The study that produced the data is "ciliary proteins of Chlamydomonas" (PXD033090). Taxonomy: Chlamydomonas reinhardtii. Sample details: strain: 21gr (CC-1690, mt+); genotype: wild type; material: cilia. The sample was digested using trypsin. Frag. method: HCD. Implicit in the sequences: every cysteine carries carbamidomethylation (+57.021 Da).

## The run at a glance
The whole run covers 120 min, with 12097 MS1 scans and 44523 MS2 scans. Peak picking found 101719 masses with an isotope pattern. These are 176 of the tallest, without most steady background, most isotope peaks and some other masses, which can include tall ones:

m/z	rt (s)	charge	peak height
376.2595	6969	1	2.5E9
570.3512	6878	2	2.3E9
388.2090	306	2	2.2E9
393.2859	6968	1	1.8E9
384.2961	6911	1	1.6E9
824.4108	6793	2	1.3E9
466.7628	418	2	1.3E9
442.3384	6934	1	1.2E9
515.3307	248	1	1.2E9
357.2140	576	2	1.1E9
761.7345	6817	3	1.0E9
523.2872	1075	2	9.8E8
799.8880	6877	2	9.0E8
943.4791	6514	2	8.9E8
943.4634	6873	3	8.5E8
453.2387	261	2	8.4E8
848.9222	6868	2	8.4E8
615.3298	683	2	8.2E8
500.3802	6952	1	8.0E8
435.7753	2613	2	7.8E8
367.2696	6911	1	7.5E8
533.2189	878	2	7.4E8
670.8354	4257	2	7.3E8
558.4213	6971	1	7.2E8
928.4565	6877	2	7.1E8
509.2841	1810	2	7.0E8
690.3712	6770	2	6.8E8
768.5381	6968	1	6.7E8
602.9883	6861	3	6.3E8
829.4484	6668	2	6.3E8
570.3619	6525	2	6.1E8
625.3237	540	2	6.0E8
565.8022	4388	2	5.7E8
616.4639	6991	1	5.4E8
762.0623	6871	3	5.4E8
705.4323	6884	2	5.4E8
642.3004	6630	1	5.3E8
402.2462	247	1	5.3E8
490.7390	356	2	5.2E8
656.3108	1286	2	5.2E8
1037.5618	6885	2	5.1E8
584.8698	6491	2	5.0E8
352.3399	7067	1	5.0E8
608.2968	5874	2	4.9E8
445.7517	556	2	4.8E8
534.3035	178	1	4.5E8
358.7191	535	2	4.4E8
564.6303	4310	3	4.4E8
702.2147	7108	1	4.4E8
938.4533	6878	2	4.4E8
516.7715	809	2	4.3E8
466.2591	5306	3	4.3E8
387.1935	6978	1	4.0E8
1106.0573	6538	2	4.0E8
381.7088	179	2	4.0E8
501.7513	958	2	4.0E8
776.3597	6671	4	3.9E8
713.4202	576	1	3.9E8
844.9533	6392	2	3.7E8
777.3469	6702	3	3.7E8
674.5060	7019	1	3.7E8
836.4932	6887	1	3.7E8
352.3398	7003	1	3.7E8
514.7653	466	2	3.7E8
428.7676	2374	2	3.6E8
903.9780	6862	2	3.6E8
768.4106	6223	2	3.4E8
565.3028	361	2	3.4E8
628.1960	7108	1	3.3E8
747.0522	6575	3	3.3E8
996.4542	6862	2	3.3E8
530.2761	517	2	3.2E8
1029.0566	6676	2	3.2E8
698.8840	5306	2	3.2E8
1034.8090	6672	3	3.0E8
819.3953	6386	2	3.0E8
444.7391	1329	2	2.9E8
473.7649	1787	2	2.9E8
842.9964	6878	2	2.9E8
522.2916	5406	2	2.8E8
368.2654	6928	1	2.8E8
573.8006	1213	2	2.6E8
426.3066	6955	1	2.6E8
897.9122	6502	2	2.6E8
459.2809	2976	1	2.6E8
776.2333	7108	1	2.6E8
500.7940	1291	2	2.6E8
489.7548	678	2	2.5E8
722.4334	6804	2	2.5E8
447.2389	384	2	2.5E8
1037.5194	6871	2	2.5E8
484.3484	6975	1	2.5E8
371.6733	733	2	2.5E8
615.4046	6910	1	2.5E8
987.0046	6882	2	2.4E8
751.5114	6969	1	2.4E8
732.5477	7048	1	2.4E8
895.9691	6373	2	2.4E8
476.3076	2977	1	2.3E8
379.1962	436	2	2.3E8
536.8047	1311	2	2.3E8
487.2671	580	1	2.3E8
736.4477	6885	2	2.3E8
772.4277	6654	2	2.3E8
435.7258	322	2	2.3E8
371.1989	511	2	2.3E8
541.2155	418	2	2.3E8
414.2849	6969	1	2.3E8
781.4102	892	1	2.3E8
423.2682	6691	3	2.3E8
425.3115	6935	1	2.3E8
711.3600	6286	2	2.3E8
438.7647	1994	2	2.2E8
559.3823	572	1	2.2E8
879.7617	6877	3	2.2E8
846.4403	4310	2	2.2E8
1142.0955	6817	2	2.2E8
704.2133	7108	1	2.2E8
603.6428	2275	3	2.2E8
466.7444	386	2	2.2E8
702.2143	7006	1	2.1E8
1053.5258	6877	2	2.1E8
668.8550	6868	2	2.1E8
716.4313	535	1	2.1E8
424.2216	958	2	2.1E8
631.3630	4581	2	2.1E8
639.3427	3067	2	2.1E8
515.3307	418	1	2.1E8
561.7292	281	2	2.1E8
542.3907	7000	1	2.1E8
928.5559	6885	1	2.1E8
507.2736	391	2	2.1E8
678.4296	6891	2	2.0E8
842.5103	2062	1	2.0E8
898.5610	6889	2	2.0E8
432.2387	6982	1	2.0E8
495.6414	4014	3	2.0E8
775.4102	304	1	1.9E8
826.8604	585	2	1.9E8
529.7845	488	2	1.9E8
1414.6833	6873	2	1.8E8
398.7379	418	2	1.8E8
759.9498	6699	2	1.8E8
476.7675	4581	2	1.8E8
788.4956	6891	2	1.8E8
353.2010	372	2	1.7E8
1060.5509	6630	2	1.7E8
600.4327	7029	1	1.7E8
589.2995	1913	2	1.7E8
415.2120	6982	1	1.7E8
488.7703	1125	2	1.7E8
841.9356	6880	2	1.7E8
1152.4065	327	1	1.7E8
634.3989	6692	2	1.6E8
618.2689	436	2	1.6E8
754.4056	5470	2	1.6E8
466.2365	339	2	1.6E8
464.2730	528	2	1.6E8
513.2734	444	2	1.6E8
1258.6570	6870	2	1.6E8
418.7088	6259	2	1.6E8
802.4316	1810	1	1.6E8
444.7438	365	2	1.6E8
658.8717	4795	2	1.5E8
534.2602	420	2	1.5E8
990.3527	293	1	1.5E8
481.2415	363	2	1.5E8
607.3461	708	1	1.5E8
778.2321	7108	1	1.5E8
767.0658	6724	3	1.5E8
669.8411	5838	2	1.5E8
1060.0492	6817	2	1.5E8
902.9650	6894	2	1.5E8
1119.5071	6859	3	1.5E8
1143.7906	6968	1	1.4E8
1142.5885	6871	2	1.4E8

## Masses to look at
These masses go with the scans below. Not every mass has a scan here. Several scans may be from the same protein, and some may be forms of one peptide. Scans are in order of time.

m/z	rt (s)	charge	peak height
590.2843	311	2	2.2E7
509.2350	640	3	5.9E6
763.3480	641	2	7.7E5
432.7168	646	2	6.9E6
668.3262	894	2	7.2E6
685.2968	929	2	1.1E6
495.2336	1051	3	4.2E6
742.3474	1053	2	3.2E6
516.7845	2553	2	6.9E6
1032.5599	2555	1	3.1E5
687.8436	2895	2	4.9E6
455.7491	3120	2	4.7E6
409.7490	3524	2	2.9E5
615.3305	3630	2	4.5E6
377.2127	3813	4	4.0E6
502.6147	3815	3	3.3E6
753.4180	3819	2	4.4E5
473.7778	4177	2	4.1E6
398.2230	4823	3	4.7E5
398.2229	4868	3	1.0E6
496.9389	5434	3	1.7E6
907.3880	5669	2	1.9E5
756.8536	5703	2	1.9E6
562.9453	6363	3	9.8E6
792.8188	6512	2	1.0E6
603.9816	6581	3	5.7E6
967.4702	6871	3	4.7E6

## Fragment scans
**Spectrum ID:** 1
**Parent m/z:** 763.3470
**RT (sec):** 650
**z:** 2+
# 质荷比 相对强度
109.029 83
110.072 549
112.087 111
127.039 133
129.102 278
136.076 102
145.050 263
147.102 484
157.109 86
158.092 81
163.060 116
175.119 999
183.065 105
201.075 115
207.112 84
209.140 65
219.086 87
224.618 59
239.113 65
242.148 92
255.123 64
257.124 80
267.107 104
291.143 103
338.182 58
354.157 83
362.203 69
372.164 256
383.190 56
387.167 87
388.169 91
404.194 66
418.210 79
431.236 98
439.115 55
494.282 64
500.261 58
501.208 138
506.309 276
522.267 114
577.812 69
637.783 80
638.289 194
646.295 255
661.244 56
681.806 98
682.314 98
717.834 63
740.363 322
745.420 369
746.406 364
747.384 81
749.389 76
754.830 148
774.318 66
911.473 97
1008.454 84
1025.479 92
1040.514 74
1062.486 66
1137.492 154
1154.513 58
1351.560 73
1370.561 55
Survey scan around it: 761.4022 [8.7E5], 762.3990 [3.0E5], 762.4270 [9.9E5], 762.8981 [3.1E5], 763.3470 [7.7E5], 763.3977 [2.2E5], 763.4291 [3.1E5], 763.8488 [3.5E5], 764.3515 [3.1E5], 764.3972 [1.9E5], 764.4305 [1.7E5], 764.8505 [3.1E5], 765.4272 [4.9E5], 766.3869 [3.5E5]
Best match: YAHECIEEYRR (99%)
Marked peaks: 110.07 -> Imm-H, 112.09 -> Imm-R-17, 136.08 -> Imm-Y, 157.11 -> y1-18, 158.09 -> y1-17, 175.12 -> y1, 207.11 -> a2, 354.16 -> b3-18, 372.16 -> b3, 494.28 -> y3, 501.21 -> b4, 637.78 -> y9-17^2+, 646.30 -> y9^2+, 661.24 -> b5, 681.81 -> y10^2+, 682.31 -> y10^2+ isotope, 754.83 -> parent-17^2+, 774.32 -> b6, 1008.45 -> y7-17, 1025.48 -> y7, 1137.49 -> y8-17, 1154.51 -> y8, 1351.56 -> b10

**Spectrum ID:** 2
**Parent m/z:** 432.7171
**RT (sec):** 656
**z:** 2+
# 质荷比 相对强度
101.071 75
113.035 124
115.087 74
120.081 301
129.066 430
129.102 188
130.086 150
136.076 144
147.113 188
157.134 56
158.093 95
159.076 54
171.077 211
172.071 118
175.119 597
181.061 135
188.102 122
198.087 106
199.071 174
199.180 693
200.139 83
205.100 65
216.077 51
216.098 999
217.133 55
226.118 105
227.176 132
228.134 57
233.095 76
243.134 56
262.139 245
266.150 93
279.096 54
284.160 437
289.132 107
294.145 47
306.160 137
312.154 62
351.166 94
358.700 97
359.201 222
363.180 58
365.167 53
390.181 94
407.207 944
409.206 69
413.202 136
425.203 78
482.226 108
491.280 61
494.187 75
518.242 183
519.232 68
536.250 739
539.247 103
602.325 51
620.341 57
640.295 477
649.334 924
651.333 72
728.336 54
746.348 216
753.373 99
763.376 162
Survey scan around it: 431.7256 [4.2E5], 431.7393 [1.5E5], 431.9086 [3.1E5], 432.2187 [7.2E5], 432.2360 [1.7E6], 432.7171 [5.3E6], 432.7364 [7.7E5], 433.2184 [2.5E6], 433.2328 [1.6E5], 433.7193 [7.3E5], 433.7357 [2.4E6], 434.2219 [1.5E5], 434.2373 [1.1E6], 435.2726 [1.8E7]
Best match: TNLETMR (99%)
Marked peaks: 158.09 -> y1-17, 175.12 -> y1, 188.10 -> a2, 198.09 -> b2-18, 199.07 -> b2-17, 200.14 -> int(NL-28), 205.10 -> int(TM-28), 216.10 -> b2, 228.13 -> int(NL), 233.10 -> int(TM), 243.13 -> int(LE), 289.13 -> y2-17, 306.16 -> y2, 312.15 -> b3-17, 390.18 -> y3-17, 407.21 -> y3, 518.24 -> y4-18, 536.25 -> y4, 649.33 -> y5, 746.35 -> y6-17, 763.38 -> y6

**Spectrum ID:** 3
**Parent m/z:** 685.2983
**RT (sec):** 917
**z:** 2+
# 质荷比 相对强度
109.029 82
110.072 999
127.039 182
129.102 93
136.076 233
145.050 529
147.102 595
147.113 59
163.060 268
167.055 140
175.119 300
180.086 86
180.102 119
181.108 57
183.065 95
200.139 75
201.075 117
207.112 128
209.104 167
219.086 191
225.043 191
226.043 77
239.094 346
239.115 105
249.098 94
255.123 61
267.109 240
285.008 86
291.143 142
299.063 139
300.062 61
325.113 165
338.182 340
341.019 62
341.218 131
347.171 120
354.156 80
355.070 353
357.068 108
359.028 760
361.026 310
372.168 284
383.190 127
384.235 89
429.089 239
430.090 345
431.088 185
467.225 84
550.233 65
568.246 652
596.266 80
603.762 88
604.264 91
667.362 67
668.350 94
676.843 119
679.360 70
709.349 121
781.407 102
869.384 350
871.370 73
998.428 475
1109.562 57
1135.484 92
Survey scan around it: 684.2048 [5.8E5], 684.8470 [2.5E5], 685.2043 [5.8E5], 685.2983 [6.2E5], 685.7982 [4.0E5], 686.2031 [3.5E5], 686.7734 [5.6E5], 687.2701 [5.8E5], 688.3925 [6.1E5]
Compared with scan 1, the neutral mass is about 156.10 Da lighter. Shared peaks include that scan's b3 and y1. Moved by the same mass, divided by the ion's charge: scan 1's y3 to 338.18 (y2 here), y7 to 869.38 (y6 here), y8 to 998.43 (y7 here), y9^2+ to 568.25 (y8^2+ here), y10^2+ to 603.76 (y9^2+ here).
Best match: YAHECIEEYR (99%)
Marked peaks: 110.07 -> Imm-H, 136.08 -> Imm-Y, 175.12 -> y1, 207.11 -> a2, 338.18 -> y2, 354.16 -> b3-18, 372.17 -> b3, 467.23 -> y3, 568.25 -> y8^2+, 596.27 -> y4, 603.76 -> y9^2+, 604.26 -> y9^2+ isotope, 709.35 -> y5, 869.38 -> y6, 998.43 -> y7, 1135.48 -> y8

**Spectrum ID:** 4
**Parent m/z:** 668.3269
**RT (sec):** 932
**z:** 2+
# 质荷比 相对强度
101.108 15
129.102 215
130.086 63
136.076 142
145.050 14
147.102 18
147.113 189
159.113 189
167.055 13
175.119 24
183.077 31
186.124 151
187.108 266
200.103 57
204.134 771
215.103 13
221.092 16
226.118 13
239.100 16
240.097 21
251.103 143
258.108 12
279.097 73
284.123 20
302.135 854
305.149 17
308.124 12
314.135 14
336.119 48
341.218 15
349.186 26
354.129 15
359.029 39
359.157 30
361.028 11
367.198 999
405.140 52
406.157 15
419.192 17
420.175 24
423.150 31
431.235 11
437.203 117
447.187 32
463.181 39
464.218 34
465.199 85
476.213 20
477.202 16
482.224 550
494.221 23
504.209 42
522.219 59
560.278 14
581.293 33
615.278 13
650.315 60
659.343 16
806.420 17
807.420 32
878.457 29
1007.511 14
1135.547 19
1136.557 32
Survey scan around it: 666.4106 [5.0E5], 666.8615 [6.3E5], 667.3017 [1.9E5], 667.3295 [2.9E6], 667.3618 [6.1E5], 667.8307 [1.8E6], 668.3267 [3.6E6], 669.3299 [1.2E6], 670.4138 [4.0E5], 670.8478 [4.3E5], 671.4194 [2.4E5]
Best match: AQEQ[Deamidated]AFVEQQR isolated at M+1 (35%)
Marked peaks: 175.12 -> y1, 183.08 -> b2-17, 200.10 -> b2, 431.24 -> y3, 560.28 -> y4, 659.34 -> y5, 806.42 -> y6, 807.42 -> y6 isotope, 1135.55 -> y9, 1136.56 -> y9 isotope

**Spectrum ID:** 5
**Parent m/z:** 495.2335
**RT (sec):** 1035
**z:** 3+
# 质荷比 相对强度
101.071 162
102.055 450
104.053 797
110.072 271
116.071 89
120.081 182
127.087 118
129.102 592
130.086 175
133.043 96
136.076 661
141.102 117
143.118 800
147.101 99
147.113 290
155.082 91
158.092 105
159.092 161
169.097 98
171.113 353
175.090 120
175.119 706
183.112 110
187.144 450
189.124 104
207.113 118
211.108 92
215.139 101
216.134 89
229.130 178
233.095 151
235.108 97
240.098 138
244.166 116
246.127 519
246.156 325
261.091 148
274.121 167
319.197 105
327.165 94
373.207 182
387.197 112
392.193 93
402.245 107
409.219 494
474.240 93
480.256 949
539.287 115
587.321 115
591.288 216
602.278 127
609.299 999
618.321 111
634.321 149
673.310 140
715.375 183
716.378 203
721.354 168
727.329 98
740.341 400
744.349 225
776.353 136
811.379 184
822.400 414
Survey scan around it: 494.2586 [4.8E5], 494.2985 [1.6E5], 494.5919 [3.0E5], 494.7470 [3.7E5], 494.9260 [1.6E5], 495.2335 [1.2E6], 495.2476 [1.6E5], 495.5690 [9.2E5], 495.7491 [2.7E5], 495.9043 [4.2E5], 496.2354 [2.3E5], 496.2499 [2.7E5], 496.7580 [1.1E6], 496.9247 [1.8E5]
Best match: SKEQEAAMEAYAR (98%)
Marked peaks: 101.07 -> Imm-Q, 102.06 -> Imm-E, 104.05 -> Imm-M, 136.08 -> Imm-Y, 158.09 -> y1-17, 175.12 -> y1, 207.11 -> int(AY-28), 216.13 -> b2, 229.13 -> y2-17, 233.10 -> int(ME-28), 235.11 -> int(AY), 246.16 -> y2, 261.09 -> int(ME), 274.12 -> int(AAM), 327.17 -> b3-18, 392.19 -> y3-17, 409.22 -> y3, 480.26 -> y4, 591.29 -> y5-18, 602.28 -> b5, 609.30 -> y5, 673.31 -> b6, 727.33 -> b7-17, 740.34 -> y6, 744.35 -> b7, 811.38 -> y7

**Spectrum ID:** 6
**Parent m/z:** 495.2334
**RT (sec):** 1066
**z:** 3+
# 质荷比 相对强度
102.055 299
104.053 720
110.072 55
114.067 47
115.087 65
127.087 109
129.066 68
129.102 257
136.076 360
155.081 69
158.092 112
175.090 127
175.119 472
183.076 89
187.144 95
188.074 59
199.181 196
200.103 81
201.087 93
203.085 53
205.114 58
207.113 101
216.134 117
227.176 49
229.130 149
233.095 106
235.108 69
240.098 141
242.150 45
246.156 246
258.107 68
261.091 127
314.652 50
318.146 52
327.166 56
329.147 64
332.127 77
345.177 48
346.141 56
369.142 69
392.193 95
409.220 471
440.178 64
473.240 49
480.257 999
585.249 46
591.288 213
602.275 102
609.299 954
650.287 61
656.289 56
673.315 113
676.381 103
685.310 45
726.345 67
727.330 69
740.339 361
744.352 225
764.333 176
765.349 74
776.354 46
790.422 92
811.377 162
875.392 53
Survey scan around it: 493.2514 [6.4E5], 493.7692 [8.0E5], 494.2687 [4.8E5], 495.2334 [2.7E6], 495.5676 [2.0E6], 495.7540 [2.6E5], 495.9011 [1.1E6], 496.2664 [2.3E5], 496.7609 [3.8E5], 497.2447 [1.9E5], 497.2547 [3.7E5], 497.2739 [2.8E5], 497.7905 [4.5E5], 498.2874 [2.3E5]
The same precursor as scan 5. The peaks in common include scan 5's b7, y1, y2, y3, y4, y5, y6 and y7.
Best match: SKEQEAAMEAYAR (98%)
Marked peaks: 102.06 -> Imm-E, 104.05 -> Imm-M, 136.08 -> Imm-Y, 158.09 -> y1-17, 175.09 -> int(AM-28), 175.12 -> y1, 183.08 -> int(EA-18), 201.09 -> int(EA), 203.09 -> int(AM), 205.11 -> y3^2+, 207.11 -> int(AY-28), 216.13 -> b2, 229.13 -> y2-17, 233.10 -> int(ME-28), 235.11 -> int(AY), 240.10 -> int(EQ-18), 246.16 -> y2, 258.11 -> int(EQ), 261.09 -> int(ME), 327.17 -> b3-18, 329.15 -> int(QEA), 332.13 -> int(AME), 345.18 -> b3, 392.19 -> y3-17, 409.22 -> y3, 473.24 -> b4, 480.26 -> y4, 585.25 -> b5-17, 591.29 -> y5-18, 602.28 -> b5, 609.30 -> y5, 656.29 -> b6-17, 673.32 -> b6, 726.35 -> b7-18, 727.33 -> b7-17, 740.34 -> y6, 744.35 -> b7, 811.38 -> y7, 875.39 -> b8

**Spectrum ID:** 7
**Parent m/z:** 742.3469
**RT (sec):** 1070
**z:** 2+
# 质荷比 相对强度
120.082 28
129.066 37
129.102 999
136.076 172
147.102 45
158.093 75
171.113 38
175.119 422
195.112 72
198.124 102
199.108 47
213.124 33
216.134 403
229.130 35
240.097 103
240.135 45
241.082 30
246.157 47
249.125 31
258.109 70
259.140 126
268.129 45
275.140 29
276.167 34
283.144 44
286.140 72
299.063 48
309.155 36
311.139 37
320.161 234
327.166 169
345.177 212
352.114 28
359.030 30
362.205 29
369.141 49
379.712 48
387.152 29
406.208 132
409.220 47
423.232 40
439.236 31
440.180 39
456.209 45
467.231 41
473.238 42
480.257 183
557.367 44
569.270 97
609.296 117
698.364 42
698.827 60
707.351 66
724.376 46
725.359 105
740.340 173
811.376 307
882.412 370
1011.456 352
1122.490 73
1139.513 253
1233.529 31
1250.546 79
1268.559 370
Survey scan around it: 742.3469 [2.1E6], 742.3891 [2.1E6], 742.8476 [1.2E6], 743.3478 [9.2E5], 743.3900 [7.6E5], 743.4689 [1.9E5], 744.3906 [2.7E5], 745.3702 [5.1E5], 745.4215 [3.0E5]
The same neutral mass as scan 5, in a different charge state. Shared peaks include scan 5's b2, y1, y2, y3, y4, y5, y6 and y7.
Best match: SKEQEAAMEAYAR (99%)
Marked peaks: 136.08 -> Imm-Y, 158.09 -> y1-17, 175.12 -> y1, 198.12 -> b2-18, 199.11 -> b2-17, 216.13 -> b2, 229.13 -> y2-17, 240.10 -> int(EQ-18), 246.16 -> y2, 258.11 -> int(EQ), 327.17 -> b3-18, 345.18 -> b3, 369.14 -> int(EQE-18), 387.15 -> int(EQE), 409.22 -> y3, 456.21 -> b4-17, 473.24 -> b4, 480.26 -> y4, 609.30 -> y5, 698.83 -> y12^2+, 740.34 -> y6, 811.38 -> y7, 882.41 -> y8, 1011.46 -> y9, 1122.49 -> y10-17, 1139.51 -> y10, 1250.55 -> y11-18, 1268.56 -> y11

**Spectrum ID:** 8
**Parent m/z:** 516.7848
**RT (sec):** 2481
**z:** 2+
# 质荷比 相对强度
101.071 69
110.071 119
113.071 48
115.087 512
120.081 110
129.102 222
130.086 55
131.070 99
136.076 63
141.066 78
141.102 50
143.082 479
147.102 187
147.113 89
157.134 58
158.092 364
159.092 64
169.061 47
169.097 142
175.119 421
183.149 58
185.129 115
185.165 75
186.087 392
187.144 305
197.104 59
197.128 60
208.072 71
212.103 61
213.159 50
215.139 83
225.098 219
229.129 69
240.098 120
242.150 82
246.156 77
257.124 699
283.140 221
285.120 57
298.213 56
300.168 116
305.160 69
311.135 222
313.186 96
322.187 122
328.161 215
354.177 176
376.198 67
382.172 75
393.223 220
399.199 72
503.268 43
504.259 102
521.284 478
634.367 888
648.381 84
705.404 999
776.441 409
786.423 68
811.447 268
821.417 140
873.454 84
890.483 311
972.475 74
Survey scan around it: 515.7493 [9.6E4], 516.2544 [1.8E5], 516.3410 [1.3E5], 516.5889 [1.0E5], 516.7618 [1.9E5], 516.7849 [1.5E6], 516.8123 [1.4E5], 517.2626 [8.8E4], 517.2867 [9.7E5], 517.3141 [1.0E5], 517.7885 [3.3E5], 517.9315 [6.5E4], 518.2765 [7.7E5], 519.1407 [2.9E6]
Best match: AANAALQAFR (99%)
Marked peaks: 101.07 -> Imm-Q, 115.09 -> a2, 120.08 -> Imm-F, 143.08 -> b2, 157.13 -> int(AL-28), 158.09 -> y1-17, 175.12 -> y1, 185.13 -> int(AL), 186.09 -> int(AN), 229.13 -> a3, 240.10 -> b3-17, 242.15 -> int(LQ), 257.12 -> b3, 300.17 -> a4, 305.16 -> y2-17, 311.14 -> b4-17, 313.19 -> int(ALQ), 322.19 -> y2, 328.16 -> b4, 376.20 -> y3-17, 382.17 -> b5-17, 393.22 -> y3, 399.20 -> b5, 504.26 -> y4-17, 521.28 -> y4, 634.37 -> y5, 705.40 -> y6, 776.44 -> y7, 873.45 -> y8-17, 890.48 -> y8

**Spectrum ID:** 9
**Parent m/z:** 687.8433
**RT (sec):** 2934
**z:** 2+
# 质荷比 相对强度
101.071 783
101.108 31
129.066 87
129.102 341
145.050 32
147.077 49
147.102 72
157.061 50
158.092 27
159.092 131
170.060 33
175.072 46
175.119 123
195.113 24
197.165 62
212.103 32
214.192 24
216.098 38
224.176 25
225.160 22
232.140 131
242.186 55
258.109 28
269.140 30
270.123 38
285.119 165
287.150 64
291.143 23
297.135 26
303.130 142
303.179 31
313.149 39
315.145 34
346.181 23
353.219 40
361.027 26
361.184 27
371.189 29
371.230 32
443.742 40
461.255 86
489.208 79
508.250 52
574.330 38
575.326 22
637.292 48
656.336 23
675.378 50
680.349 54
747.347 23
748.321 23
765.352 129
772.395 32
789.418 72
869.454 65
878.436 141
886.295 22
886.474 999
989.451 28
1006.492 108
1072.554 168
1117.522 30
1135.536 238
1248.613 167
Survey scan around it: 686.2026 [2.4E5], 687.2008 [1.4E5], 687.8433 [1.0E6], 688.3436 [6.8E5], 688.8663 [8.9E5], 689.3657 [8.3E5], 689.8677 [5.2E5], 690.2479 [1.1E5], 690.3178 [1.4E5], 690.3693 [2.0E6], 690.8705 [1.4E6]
Best match: SSQWPNTLSAQR (99%)
Marked peaks: 101.07 -> Imm-Q, 147.08 -> a2, 157.06 -> b2-18, 158.09 -> y1-17, 159.09 -> Imm-W, 175.07 -> b2, 175.12 -> y1, 212.10 -> int(PN), 216.10 -> int(SQ), 285.12 -> b3-18, 287.15 -> int(QW-28), 303.13 -> b3, 303.18 -> y2, 313.15 -> int(PNT), 315.15 -> int(QW), 443.74 -> y8^2+, 489.21 -> b4, 574.33 -> y5, 675.38 -> y6, 772.40 -> y7-17, 789.42 -> y7, 869.45 -> y8-17, 886.47 -> y8, 1072.55 -> y9

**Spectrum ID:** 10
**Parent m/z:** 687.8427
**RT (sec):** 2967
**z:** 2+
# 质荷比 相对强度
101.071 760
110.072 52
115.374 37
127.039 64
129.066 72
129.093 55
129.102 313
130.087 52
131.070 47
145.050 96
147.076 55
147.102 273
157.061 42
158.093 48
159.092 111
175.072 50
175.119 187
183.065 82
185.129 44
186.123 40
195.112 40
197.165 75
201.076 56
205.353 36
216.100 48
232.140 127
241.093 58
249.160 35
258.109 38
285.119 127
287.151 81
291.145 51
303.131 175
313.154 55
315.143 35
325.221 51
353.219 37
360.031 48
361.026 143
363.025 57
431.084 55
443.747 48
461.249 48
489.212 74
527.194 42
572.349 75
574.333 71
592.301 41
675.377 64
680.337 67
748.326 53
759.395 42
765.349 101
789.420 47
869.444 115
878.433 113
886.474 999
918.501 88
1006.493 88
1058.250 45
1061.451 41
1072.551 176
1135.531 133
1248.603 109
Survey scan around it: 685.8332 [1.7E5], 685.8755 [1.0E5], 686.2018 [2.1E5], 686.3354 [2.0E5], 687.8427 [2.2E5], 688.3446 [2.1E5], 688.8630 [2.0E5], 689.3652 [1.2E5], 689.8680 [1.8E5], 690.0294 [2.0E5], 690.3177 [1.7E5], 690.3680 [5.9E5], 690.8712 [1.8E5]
The same precursor as scan 9. The peaks in common include that scan's b4, y1, y5, y6, y7, y8, y8^2+ and y9.
Best match: SSQWPNTLSAQR (99%)
Marked peaks: 101.07 -> Imm-Q, 147.08 -> a2, 157.06 -> b2-18, 158.09 -> y1-17, 159.09 -> Imm-W, 175.07 -> b2, 175.12 -> y1, 285.12 -> b3-18, 303.13 -> b3, 313.15 -> int(PNT), 443.75 -> y8^2+, 461.25 -> y4, 489.21 -> b4, 574.33 -> y5, 592.30 -> y10-17^2+, 675.38 -> y6, 789.42 -> y7, 869.44 -> y8-17, 886.47 -> y8, 1072.55 -> y9

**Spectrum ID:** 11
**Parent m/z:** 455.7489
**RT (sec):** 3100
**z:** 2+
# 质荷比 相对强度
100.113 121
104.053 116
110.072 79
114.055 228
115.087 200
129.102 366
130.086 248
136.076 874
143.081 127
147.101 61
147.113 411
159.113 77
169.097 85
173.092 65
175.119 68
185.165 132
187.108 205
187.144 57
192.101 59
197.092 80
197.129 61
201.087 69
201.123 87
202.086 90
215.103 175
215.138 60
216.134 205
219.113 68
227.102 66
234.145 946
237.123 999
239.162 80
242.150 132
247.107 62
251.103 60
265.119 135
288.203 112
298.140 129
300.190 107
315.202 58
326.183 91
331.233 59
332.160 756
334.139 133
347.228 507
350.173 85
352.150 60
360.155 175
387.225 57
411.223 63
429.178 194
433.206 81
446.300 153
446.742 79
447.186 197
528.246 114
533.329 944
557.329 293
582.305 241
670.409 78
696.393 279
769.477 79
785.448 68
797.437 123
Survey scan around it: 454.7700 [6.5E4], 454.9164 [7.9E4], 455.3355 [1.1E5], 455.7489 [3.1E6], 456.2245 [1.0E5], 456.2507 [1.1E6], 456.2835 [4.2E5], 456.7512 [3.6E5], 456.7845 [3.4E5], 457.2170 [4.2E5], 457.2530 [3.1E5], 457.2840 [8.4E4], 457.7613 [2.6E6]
Best match: [Acetyl]-ATYSVISK (99%)
Marked peaks: 114.06 -> b1, 129.10 -> y1-18, 130.09 -> y1-17, 136.08 -> Imm-Y, 147.11 -> y1, 187.11 -> a2, 197.09 -> b2-18, 201.12 -> int(IS), 215.10 -> b2, 215.14 -> y4-17^2+, 216.13 -> y2-18, 234.15 -> y2, 237.12 -> int(TY-28), 247.11 -> int(TY-18), 251.10 -> int(YS), 265.12 -> int(TY), 300.19 -> int(SVI), 334.14 -> int(TYS-18), 347.23 -> y3, 350.17 -> a3, 352.15 -> int(TYS), 360.16 -> b3-18, 387.23 -> int(SVIS), 446.30 -> y4, 446.74 -> parent-18^2+, 447.19 -> b4-18, 533.33 -> y5, 696.39 -> y6, 797.44 -> y7

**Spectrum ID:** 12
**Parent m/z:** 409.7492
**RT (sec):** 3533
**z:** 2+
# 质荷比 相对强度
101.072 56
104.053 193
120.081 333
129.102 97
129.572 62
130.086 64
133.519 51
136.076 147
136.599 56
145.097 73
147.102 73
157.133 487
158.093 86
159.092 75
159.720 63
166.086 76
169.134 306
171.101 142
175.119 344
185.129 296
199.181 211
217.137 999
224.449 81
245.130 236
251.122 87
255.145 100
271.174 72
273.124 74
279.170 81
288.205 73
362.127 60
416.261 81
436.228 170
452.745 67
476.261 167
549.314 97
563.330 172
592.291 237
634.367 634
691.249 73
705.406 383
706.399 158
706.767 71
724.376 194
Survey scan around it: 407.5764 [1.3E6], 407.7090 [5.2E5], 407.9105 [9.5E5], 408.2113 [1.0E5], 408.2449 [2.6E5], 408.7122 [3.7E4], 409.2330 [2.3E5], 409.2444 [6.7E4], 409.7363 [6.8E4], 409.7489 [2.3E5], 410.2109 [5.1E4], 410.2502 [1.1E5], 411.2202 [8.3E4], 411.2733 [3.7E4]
Best match: LAAFQLR (99%)
Marked peaks: 101.07 -> Imm-Q, 120.08 -> Imm-F, 157.13 -> a2, 158.09 -> y1-17, 175.12 -> y1, 185.13 -> b2, 271.17 -> y2-17, 288.21 -> y2, 416.26 -> y3, 563.33 -> y4, 634.37 -> y5, 705.41 -> y6

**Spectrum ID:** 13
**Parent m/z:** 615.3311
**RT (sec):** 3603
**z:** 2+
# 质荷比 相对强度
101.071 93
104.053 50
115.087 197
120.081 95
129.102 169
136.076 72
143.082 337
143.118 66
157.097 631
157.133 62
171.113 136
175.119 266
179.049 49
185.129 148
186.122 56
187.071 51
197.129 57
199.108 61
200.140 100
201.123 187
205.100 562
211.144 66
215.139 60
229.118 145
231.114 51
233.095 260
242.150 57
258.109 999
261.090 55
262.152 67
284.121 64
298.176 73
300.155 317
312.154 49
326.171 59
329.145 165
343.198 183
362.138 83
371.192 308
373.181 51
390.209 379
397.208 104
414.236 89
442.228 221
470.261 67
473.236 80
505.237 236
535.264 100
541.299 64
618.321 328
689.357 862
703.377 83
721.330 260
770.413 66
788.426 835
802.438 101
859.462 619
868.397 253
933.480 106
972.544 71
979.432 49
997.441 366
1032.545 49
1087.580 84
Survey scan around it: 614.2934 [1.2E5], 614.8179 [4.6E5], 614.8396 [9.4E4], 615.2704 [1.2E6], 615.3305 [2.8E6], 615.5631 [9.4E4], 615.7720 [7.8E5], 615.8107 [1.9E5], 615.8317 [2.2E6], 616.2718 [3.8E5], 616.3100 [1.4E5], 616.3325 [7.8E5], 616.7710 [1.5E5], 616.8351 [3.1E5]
Best match: AADLAVAIDQSR (99%)
Marked peaks: 101.07 -> Imm-Q, 115.09 -> a2, 143.08 -> b2, 143.12 -> int(AV-28), 157.13 -> int(LA-28), 171.11 -> int(AV), 175.12 -> y1, 185.13 -> int(LA), 187.07 -> int(AD), 201.12 -> int(DL-28), 229.12 -> int(DL), 242.15 -> int(AVA), 258.11 -> b3, 262.15 -> y2, 300.16 -> int(ADL), 343.20 -> a4, 371.19 -> b4, 373.18 -> y3-17, 390.21 -> y3, 414.24 -> a5, 442.23 -> b5, 505.24 -> y4, 541.30 -> b6, 618.32 -> y5, 689.36 -> y6, 770.41 -> y7-18, 788.43 -> y7, 859.46 -> y8, 972.54 -> y9, 1087.58 -> y10
Probable co-eluting peptide: TPVMVATDVAAR (2+, m/z 615.83): 199.11 -> b2, 298.18 -> b3, 703.38 -> y7, 802.44 -> y8, 933.48 -> y9, 1032.55 -> y10

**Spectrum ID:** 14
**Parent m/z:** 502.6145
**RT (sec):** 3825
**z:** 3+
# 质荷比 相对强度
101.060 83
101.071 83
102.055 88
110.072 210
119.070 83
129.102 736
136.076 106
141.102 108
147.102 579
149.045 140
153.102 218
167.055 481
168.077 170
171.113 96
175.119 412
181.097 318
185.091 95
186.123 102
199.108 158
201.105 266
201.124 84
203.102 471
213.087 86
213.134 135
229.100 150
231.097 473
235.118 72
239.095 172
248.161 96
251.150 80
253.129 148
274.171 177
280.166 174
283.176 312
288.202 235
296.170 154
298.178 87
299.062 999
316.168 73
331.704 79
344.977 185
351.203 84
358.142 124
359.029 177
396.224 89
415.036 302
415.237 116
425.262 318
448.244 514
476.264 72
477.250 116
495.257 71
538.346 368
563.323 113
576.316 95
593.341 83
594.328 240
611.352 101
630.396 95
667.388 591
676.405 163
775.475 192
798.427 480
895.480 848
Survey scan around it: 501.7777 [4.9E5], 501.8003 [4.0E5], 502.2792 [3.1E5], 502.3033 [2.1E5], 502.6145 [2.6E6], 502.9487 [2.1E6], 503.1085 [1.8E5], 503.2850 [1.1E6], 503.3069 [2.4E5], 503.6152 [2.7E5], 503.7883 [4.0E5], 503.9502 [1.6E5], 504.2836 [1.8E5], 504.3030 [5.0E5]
Best match: QGKPTVPMELHLR (99%)
Marked peaks: 101.07 -> a1, 102.06 -> Imm-E, 110.07 -> Imm-H, 168.08 -> b2-18, 175.12 -> y1, 213.13 -> y3^2+, 280.17 -> int(PTV-18), 283.18 -> int(GKP), 288.20 -> y2, 296.17 -> b3-18, 298.18 -> int(PTV), 358.14 -> int(PME), 425.26 -> y3, 448.24 -> y7^2+, 495.26 -> b5-17, 538.35 -> y4, 593.34 -> b6-18, 594.33 -> b6-17, 611.35 -> b6, 667.39 -> y5, 798.43 -> y6, 895.48 -> y7

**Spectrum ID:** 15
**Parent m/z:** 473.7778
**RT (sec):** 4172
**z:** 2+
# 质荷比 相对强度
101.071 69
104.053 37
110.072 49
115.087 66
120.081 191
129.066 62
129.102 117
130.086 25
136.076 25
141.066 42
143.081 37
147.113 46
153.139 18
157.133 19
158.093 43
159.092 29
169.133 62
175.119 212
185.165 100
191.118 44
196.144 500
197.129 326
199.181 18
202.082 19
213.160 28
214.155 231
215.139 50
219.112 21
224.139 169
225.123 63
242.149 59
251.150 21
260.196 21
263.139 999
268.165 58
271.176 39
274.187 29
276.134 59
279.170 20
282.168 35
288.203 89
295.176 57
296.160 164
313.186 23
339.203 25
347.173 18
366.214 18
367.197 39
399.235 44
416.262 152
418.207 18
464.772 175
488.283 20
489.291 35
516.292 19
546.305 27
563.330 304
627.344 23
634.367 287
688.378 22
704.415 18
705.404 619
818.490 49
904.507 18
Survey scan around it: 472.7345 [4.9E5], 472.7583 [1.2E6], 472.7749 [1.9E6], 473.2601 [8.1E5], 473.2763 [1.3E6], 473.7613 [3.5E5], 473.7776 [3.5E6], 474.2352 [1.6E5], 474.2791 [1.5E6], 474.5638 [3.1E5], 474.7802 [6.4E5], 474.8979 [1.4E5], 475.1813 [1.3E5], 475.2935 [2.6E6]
Compared with scan 12, the neutral mass is about 128.06 Da heavier. Recurring here: scan 12's y1, y2, y3, y4, y5 and y6. Shifted by that mass: scan 12's b2 to 313.19 (b3 here).
Best match: QLAAFQLR (99%)
Marked peaks: 101.07 -> a1, 115.09 -> int(AA-28), 120.08 -> Imm-F, 143.08 -> int(AA), 158.09 -> y1-17, 175.12 -> y1, 191.12 -> int(AF-28), 214.16 -> a2, 219.11 -> int(AF), 224.14 -> b2-18, 225.12 -> b2-17, 242.15 -> b2, 271.18 -> y2-17, 276.13 -> int(FQ), 282.17 -> y4^2+, 288.20 -> y2, 295.18 -> b3-18, 296.16 -> b3-17, 313.19 -> b3, 347.17 -> int(AFQ), 366.21 -> b4-18, 367.20 -> b4-17, 399.24 -> y3-17, 416.26 -> y3, 418.21 -> int(AAFQ), 464.77 -> parent-18^2+, 546.31 -> y4-17, 563.33 -> y4, 634.37 -> y5, 688.38 -> y6-17, 705.40 -> y6, 818.49 -> y7

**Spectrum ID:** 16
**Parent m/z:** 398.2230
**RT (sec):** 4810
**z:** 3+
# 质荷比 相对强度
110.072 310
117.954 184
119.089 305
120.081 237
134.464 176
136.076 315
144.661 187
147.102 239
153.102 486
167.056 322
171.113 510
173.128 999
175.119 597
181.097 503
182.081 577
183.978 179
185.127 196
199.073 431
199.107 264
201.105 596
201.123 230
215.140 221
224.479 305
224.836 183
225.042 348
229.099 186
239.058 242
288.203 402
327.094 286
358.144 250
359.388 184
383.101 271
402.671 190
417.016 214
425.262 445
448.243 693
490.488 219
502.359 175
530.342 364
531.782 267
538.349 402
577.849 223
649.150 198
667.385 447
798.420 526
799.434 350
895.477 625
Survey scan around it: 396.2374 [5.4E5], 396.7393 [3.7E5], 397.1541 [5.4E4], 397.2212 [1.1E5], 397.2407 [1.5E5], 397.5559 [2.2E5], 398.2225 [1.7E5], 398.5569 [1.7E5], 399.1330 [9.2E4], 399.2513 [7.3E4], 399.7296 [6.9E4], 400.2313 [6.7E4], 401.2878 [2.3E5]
Compared with scan 14, this peptide measures about 313.17 Da lighter. Recurring here: that scan's y1, y2, y3, y4, y5, y6, y7 and y7^2+.
Best match: PTVPMELHLR (99%)
Marked peaks: 110.07 -> Imm-H, 171.11 -> a2, 175.12 -> y1, 181.10 -> b2-18, 199.11 -> b2, 288.20 -> y2, 358.14 -> int(PME), 425.26 -> y3, 448.24 -> y7^2+, 538.35 -> y4, 667.39 -> y5, 798.42 -> y6, 895.48 -> y7

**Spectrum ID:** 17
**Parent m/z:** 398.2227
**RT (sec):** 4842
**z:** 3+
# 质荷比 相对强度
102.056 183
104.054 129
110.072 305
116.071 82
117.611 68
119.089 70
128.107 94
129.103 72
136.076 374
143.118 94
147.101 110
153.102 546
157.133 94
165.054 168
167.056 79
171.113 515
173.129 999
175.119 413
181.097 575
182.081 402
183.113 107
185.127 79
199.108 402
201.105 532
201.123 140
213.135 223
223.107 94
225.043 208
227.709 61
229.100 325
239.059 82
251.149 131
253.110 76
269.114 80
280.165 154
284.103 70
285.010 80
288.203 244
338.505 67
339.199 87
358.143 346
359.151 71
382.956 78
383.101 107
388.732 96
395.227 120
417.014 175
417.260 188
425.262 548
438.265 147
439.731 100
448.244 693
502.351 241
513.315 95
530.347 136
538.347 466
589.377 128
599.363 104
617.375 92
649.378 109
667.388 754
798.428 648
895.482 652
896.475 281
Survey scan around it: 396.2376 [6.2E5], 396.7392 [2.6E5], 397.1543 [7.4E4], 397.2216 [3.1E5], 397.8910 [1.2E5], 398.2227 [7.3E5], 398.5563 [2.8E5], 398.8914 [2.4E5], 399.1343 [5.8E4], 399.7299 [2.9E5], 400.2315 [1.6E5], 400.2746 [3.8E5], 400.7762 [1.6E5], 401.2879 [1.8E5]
Same precursor as scan 16. Recurring here: scan 16's y1, y2, y3, y4, y5, y6, y7 and y7^2+.
Best match: PTVPMELHLR (99%)
Marked peaks: 102.06 -> Imm-E, 104.05 -> Imm-M, 110.07 -> Imm-H, 171.11 -> a2, 173.13 -> int(TV-28), 175.12 -> y1, 181.10 -> b2-18, 183.11 -> int(TV-18), 199.11 -> b2, 201.11 -> int(PM-28), 201.12 -> int(TV), 213.14 -> y3^2+, 229.10 -> int(PM), 251.15 -> int(LH), 280.17 -> b3-18, 288.20 -> y2, 358.14 -> int(PME), 395.23 -> b4, 425.26 -> y3, 439.73 -> y7-17^2+, 448.24 -> y7^2+, 538.35 -> y4, 649.38 -> y5-18, 667.39 -> y5, 798.43 -> y6, 895.48 -> y7

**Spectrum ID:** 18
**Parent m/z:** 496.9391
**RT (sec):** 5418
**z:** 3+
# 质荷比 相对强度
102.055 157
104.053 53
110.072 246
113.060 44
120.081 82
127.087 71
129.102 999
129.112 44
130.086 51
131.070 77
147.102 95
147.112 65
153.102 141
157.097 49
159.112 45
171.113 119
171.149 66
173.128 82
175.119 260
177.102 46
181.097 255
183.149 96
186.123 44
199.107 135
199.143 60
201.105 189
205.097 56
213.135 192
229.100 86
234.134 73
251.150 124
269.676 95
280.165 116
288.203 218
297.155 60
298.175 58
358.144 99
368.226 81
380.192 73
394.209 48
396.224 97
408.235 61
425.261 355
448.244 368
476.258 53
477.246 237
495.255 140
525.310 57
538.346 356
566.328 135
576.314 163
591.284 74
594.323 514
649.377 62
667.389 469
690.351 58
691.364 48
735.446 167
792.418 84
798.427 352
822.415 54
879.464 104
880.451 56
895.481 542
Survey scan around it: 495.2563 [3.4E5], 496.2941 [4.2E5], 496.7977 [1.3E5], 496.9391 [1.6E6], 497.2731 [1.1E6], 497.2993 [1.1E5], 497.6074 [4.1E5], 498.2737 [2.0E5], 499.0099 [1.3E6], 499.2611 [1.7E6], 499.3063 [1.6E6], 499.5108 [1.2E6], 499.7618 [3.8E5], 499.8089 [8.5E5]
Compared with scan 14, the neutral mass is about 17.03 Da lighter. Shared peaks include scan 14's y2, y3, y3^2+, y4, y5, y6, y7 and y7^2+. Shifted by that mass: scan 14's b6 to 594.32.
Best match: [Gln->pyro-Glu]-QGKPTVPMELHLR (99%)
Marked peaks: 102.06 -> Imm-E, 104.05 -> Imm-M, 110.07 -> Imm-H, 129.11 -> Imm-R, 171.11 -> int(PT-28), 175.12 -> y1, 181.10 -> int(PT-18), 186.12 -> int(GK), 199.11 -> int(PT), 201.11 -> int(PM-28), 213.14 -> y3^2+, 229.10 -> int(PM), 251.15 -> int(LH), 269.68 -> y4^2+, 280.17 -> int(PTV-18), 288.20 -> y2, 297.16 -> b3, 298.18 -> int(PTV), 358.14 -> int(PME), 380.19 -> int(ELH), 394.21 -> b4, 408.24 -> y3-17, 425.26 -> y3, 448.24 -> y7^2+, 477.25 -> b5-18, 495.26 -> b5, 538.35 -> y4, 566.33 -> a6, 576.31 -> b6-18, 594.32 -> b6, 649.38 -> y5-18, 667.39 -> y5, 798.43 -> y6, 822.42 -> b8, 895.48 -> y7

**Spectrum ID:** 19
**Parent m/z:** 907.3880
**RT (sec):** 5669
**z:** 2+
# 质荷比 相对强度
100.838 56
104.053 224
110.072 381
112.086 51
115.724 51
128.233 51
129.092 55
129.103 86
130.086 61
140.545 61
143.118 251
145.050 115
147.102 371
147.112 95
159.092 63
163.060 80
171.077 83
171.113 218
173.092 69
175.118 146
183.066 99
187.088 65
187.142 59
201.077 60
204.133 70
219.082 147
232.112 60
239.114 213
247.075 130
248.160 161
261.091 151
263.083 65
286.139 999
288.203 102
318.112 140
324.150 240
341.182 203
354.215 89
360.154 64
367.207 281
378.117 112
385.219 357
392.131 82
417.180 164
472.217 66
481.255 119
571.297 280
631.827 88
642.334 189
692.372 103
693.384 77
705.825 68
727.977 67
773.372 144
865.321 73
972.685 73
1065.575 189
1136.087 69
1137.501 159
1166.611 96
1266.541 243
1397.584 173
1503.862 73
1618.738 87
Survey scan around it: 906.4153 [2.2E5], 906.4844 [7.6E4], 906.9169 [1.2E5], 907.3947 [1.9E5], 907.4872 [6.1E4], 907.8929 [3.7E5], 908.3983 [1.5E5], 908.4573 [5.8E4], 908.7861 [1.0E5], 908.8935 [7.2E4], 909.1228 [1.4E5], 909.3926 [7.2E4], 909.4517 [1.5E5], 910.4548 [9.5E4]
Best match: VADMMESNYMAWHTK (99%)
Marked peaks: 104.05 -> Imm-M, 110.07 -> Imm-H, 129.10 -> y1-18, 130.09 -> y1-17, 143.12 -> a2, 147.11 -> y1, 159.09 -> Imm-W, 171.11 -> b2, 239.11 -> int(HT), 247.08 -> int(DM), 248.16 -> y2, 261.09 -> int(ME), 286.14 -> b3, 318.11 -> int(ADM), 367.21 -> y3-18, 378.12 -> int(DMM), 385.22 -> y3, 392.13 -> int(MME), 417.18 -> b4, 571.30 -> y4, 642.33 -> y5, 773.37 -> y6, 1137.50 -> y9, 1266.54 -> y10, 1397.58 -> y11

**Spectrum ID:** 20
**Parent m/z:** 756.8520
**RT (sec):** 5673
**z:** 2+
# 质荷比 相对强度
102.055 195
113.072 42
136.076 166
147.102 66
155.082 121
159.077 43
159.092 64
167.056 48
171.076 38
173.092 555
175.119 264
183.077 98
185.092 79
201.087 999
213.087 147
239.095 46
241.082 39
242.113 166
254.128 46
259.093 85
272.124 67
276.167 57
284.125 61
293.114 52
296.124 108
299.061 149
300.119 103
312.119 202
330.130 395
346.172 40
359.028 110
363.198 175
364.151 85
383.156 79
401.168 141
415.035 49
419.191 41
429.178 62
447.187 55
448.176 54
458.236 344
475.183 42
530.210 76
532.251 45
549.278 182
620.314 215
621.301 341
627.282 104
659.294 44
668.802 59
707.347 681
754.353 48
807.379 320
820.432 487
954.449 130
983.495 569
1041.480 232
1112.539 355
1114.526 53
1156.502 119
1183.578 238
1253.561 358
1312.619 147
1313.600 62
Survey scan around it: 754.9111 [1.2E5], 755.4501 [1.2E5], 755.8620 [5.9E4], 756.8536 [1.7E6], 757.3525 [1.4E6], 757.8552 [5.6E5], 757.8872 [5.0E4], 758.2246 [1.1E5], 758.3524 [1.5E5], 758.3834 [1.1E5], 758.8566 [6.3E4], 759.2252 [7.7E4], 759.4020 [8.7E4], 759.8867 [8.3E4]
Best match: AEEAEYLSAWSTR (99%)
Marked peaks: 102.06 -> Imm-E, 136.08 -> Imm-Y, 159.08 -> int(SA), 159.09 -> Imm-W, 173.09 -> a2, 175.12 -> y1, 183.08 -> b2-18, 201.09 -> b2, 241.08 -> int(EE-18), 259.09 -> int(EE), 276.17 -> y2, 293.11 -> int(EY), 312.12 -> b3-18, 330.13 -> b3, 346.17 -> y3-17, 363.20 -> y3, 364.15 -> int(AEY), 383.16 -> b4-18, 401.17 -> b4, 530.21 -> b5, 532.25 -> y4-17, 549.28 -> y4, 620.31 -> y5, 707.35 -> y6, 820.43 -> y7, 983.50 -> y8, 1112.54 -> y9, 1183.58 -> y10, 1312.62 -> y11

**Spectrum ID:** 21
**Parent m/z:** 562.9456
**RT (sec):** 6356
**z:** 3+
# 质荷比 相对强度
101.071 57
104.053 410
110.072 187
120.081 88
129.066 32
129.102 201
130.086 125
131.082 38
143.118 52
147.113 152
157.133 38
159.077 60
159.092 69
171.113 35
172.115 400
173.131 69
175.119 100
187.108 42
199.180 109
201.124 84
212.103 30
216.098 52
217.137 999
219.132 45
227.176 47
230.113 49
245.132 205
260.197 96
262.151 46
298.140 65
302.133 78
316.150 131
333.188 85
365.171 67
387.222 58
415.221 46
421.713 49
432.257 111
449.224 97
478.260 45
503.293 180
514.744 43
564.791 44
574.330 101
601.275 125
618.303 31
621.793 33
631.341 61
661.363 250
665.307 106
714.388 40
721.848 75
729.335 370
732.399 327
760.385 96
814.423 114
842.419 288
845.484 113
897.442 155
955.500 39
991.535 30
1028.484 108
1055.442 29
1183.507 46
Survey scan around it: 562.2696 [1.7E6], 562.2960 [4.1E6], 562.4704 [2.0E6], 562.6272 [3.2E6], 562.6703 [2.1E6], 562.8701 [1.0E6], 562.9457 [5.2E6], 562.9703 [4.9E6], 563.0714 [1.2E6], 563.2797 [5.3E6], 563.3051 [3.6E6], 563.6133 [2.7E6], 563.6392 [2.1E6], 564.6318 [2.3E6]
Best match: MLLSDVMHENEQLK (99%)
Marked peaks: 101.07 -> Imm-Q, 104.05 -> Imm-M, 110.07 -> Imm-H, 129.10 -> y1-18, 130.09 -> y1-17, 147.11 -> y1, 217.14 -> a2, 245.13 -> b2, 260.20 -> y2, 298.14 -> int(LSD-18), 302.13 -> int(SDV), 316.15 -> int(LSD), 415.22 -> int(LSDV), 449.22 -> y7^2+, 514.74 -> y8^2+, 621.79 -> y10^2+, 631.34 -> y5, 665.31 -> y11^2+, 721.85 -> y12^2+, 760.39 -> y6, 897.44 -> y7, 1028.48 -> y8
Probable co-eluting peptide: RPTMDQILASAAVASR (3+, m/z 562.97): 175.12 -> y1, 262.15 -> y2, 333.19 -> y3, 432.26 -> y4, 503.29 -> y5, 574.33 -> y6, 601.28 -> b5, 661.36 -> y7, 729.34 -> b6, 732.40 -> y8, 842.42 -> b7, 845.48 -> y9, 955.50 -> b8

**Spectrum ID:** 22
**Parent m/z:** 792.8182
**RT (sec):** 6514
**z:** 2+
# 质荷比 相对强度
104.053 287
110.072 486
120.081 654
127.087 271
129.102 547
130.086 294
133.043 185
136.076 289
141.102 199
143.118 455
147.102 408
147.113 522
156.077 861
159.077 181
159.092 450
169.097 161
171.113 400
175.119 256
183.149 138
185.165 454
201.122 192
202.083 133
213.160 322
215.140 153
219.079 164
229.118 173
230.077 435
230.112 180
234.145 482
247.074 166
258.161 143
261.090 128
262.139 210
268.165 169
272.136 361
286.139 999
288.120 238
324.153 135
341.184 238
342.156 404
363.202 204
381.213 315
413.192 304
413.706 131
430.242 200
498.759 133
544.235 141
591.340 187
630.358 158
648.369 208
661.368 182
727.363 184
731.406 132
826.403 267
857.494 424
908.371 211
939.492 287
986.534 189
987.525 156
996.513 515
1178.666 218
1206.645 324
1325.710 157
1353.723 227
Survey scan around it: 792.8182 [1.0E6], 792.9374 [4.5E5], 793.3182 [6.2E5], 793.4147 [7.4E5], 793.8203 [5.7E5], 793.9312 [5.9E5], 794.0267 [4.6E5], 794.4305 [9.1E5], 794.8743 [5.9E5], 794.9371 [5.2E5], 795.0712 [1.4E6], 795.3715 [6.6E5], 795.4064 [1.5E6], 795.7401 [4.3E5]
Compared with scan 19, the neutral mass is about 229.14 Da lighter. Shared peaks include scan 19's b2 and b3. Moved by the same mass: scan 19's y3 to 156.08 (y1 here), y4 to 342.16 (y2 here), y5 to 413.19 (y3 here), y6 to 544.24 (y4 here), y9 to 908.37 (y7 here).
Best match: VADMMESNYMAWH (99%)
Marked peaks: 104.05 -> Imm-M, 110.07 -> Imm-H, 136.08 -> Imm-Y, 143.12 -> a2, 156.08 -> y1, 159.09 -> Imm-W, 171.11 -> b2, 286.14 -> b3, 342.16 -> y2, 413.19 -> y3, 544.24 -> y4, 908.37 -> y7

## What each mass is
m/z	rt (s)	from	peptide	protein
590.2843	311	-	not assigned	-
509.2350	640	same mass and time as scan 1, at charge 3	YAHECIEEYRR	Trichohyalin-plectin-homology domain-containing protein (A0A2K3E0E3)
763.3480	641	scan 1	YAHECIEEYRR	Trichohyalin-plectin-homology domain-containing protein (A0A2K3E0E3)
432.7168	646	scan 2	TNLETMR	Trichohyalin-plectin-homology domain-containing protein (A0A2K3E0E3)
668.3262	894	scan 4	AQEQ[Deamidated]AFVEQQR isolated at M+1 (only a guess)	Trichohyalin-plectin-homology domain-containing protein (A0A2K3E0E3), if the peptide is right
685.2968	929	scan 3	YAHECIEEYR	Trichohyalin-plectin-homology domain-containing protein (A0A2K3E0E3)
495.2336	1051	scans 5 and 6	SKEQEAAMEAYAR	Trichohyalin-plectin-homology domain-containing protein (A0A2K3E0E3)
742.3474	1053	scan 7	SKEQEAAMEAYAR	Trichohyalin-plectin-homology domain-containing protein (A0A2K3E0E3)
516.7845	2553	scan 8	AANAALQAFR	Trichohyalin-plectin-homology domain-containing protein (A0A2K3E0E3)
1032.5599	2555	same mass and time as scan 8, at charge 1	AANAALQAFR	Trichohyalin-plectin-homology domain-containing protein (A0A2K3E0E3)
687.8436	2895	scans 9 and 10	SSQWPNTLSAQR	Trichohyalin-plectin-homology domain-containing protein (A0A2K3E0E3)
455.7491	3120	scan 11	[Acetyl]-ATYSVISK	Trichohyalin-plectin-homology domain-containing protein (A0A2K3E0E3)
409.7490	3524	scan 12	LAAFQLR	Trichohyalin-plectin-homology domain-containing protein (A0A2K3E0E3)
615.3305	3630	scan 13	AADLAVAIDQSR	Trichohyalin-plectin-homology domain-containing protein (A0A2K3E0E3)
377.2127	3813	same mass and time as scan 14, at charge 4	QGKPTVPMELHLR	Trichohyalin-plectin-homology domain-containing protein (A0A2K3E0E3)
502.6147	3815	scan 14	QGKPTVPMELHLR	Trichohyalin-plectin-homology domain-containing protein (A0A2K3E0E3)
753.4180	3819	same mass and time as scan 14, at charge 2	QGKPTVPMELHLR	Trichohyalin-plectin-homology domain-containing protein (A0A2K3E0E3)
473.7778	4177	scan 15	QLAAFQLR	Trichohyalin-plectin-homology domain-containing protein (A0A2K3E0E3)
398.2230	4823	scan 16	PTVPMELHLR	Trichohyalin-plectin-homology domain-containing protein (A0A2K3E0E3)
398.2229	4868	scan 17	PTVPMELHLR	Trichohyalin-plectin-homology domain-containing protein (A0A2K3E0E3)
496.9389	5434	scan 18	[Gln->pyro-Glu]-QGKPTVPMELHLR	Trichohyalin-plectin-homology domain-containing protein (A0A2K3E0E3)
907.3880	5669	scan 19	VADMMESNYMAWHTK	Trichohyalin-plectin-homology domain-containing protein (A0A2K3E0E3)
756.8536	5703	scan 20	AEEAEYLSAWSTR	Trichohyalin-plectin-homology domain-containing protein (A0A2K3E0E3)
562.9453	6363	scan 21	MLLSDVMHENEQLK	Trichohyalin-plectin-homology domain-containing protein (A0A2K3E0E3)
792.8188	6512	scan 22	VADMMESNYMAWH	Trichohyalin-plectin-homology domain-containing protein (A0A2K3E0E3)
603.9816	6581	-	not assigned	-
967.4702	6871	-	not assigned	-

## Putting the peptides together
- Scans 1, 2, 3, 5, 6, 7, 8, 9, 10, 11, 12, 13, 14, 15, 16, 17, 18, 19, 20, 21 and 22: 16 peptides of Trichohyalin-plectin-homology domain-containing protein (CHLRE_02g078550v5, A0A2K3E0E3). These scans cover residues 2-9, 42-53, 111-124, 230-239, 246-258, 285-299, 326-337, 353-365, 386-393, 430-453 and 456-462 of its 462 residues. Scan 4 may belong here too.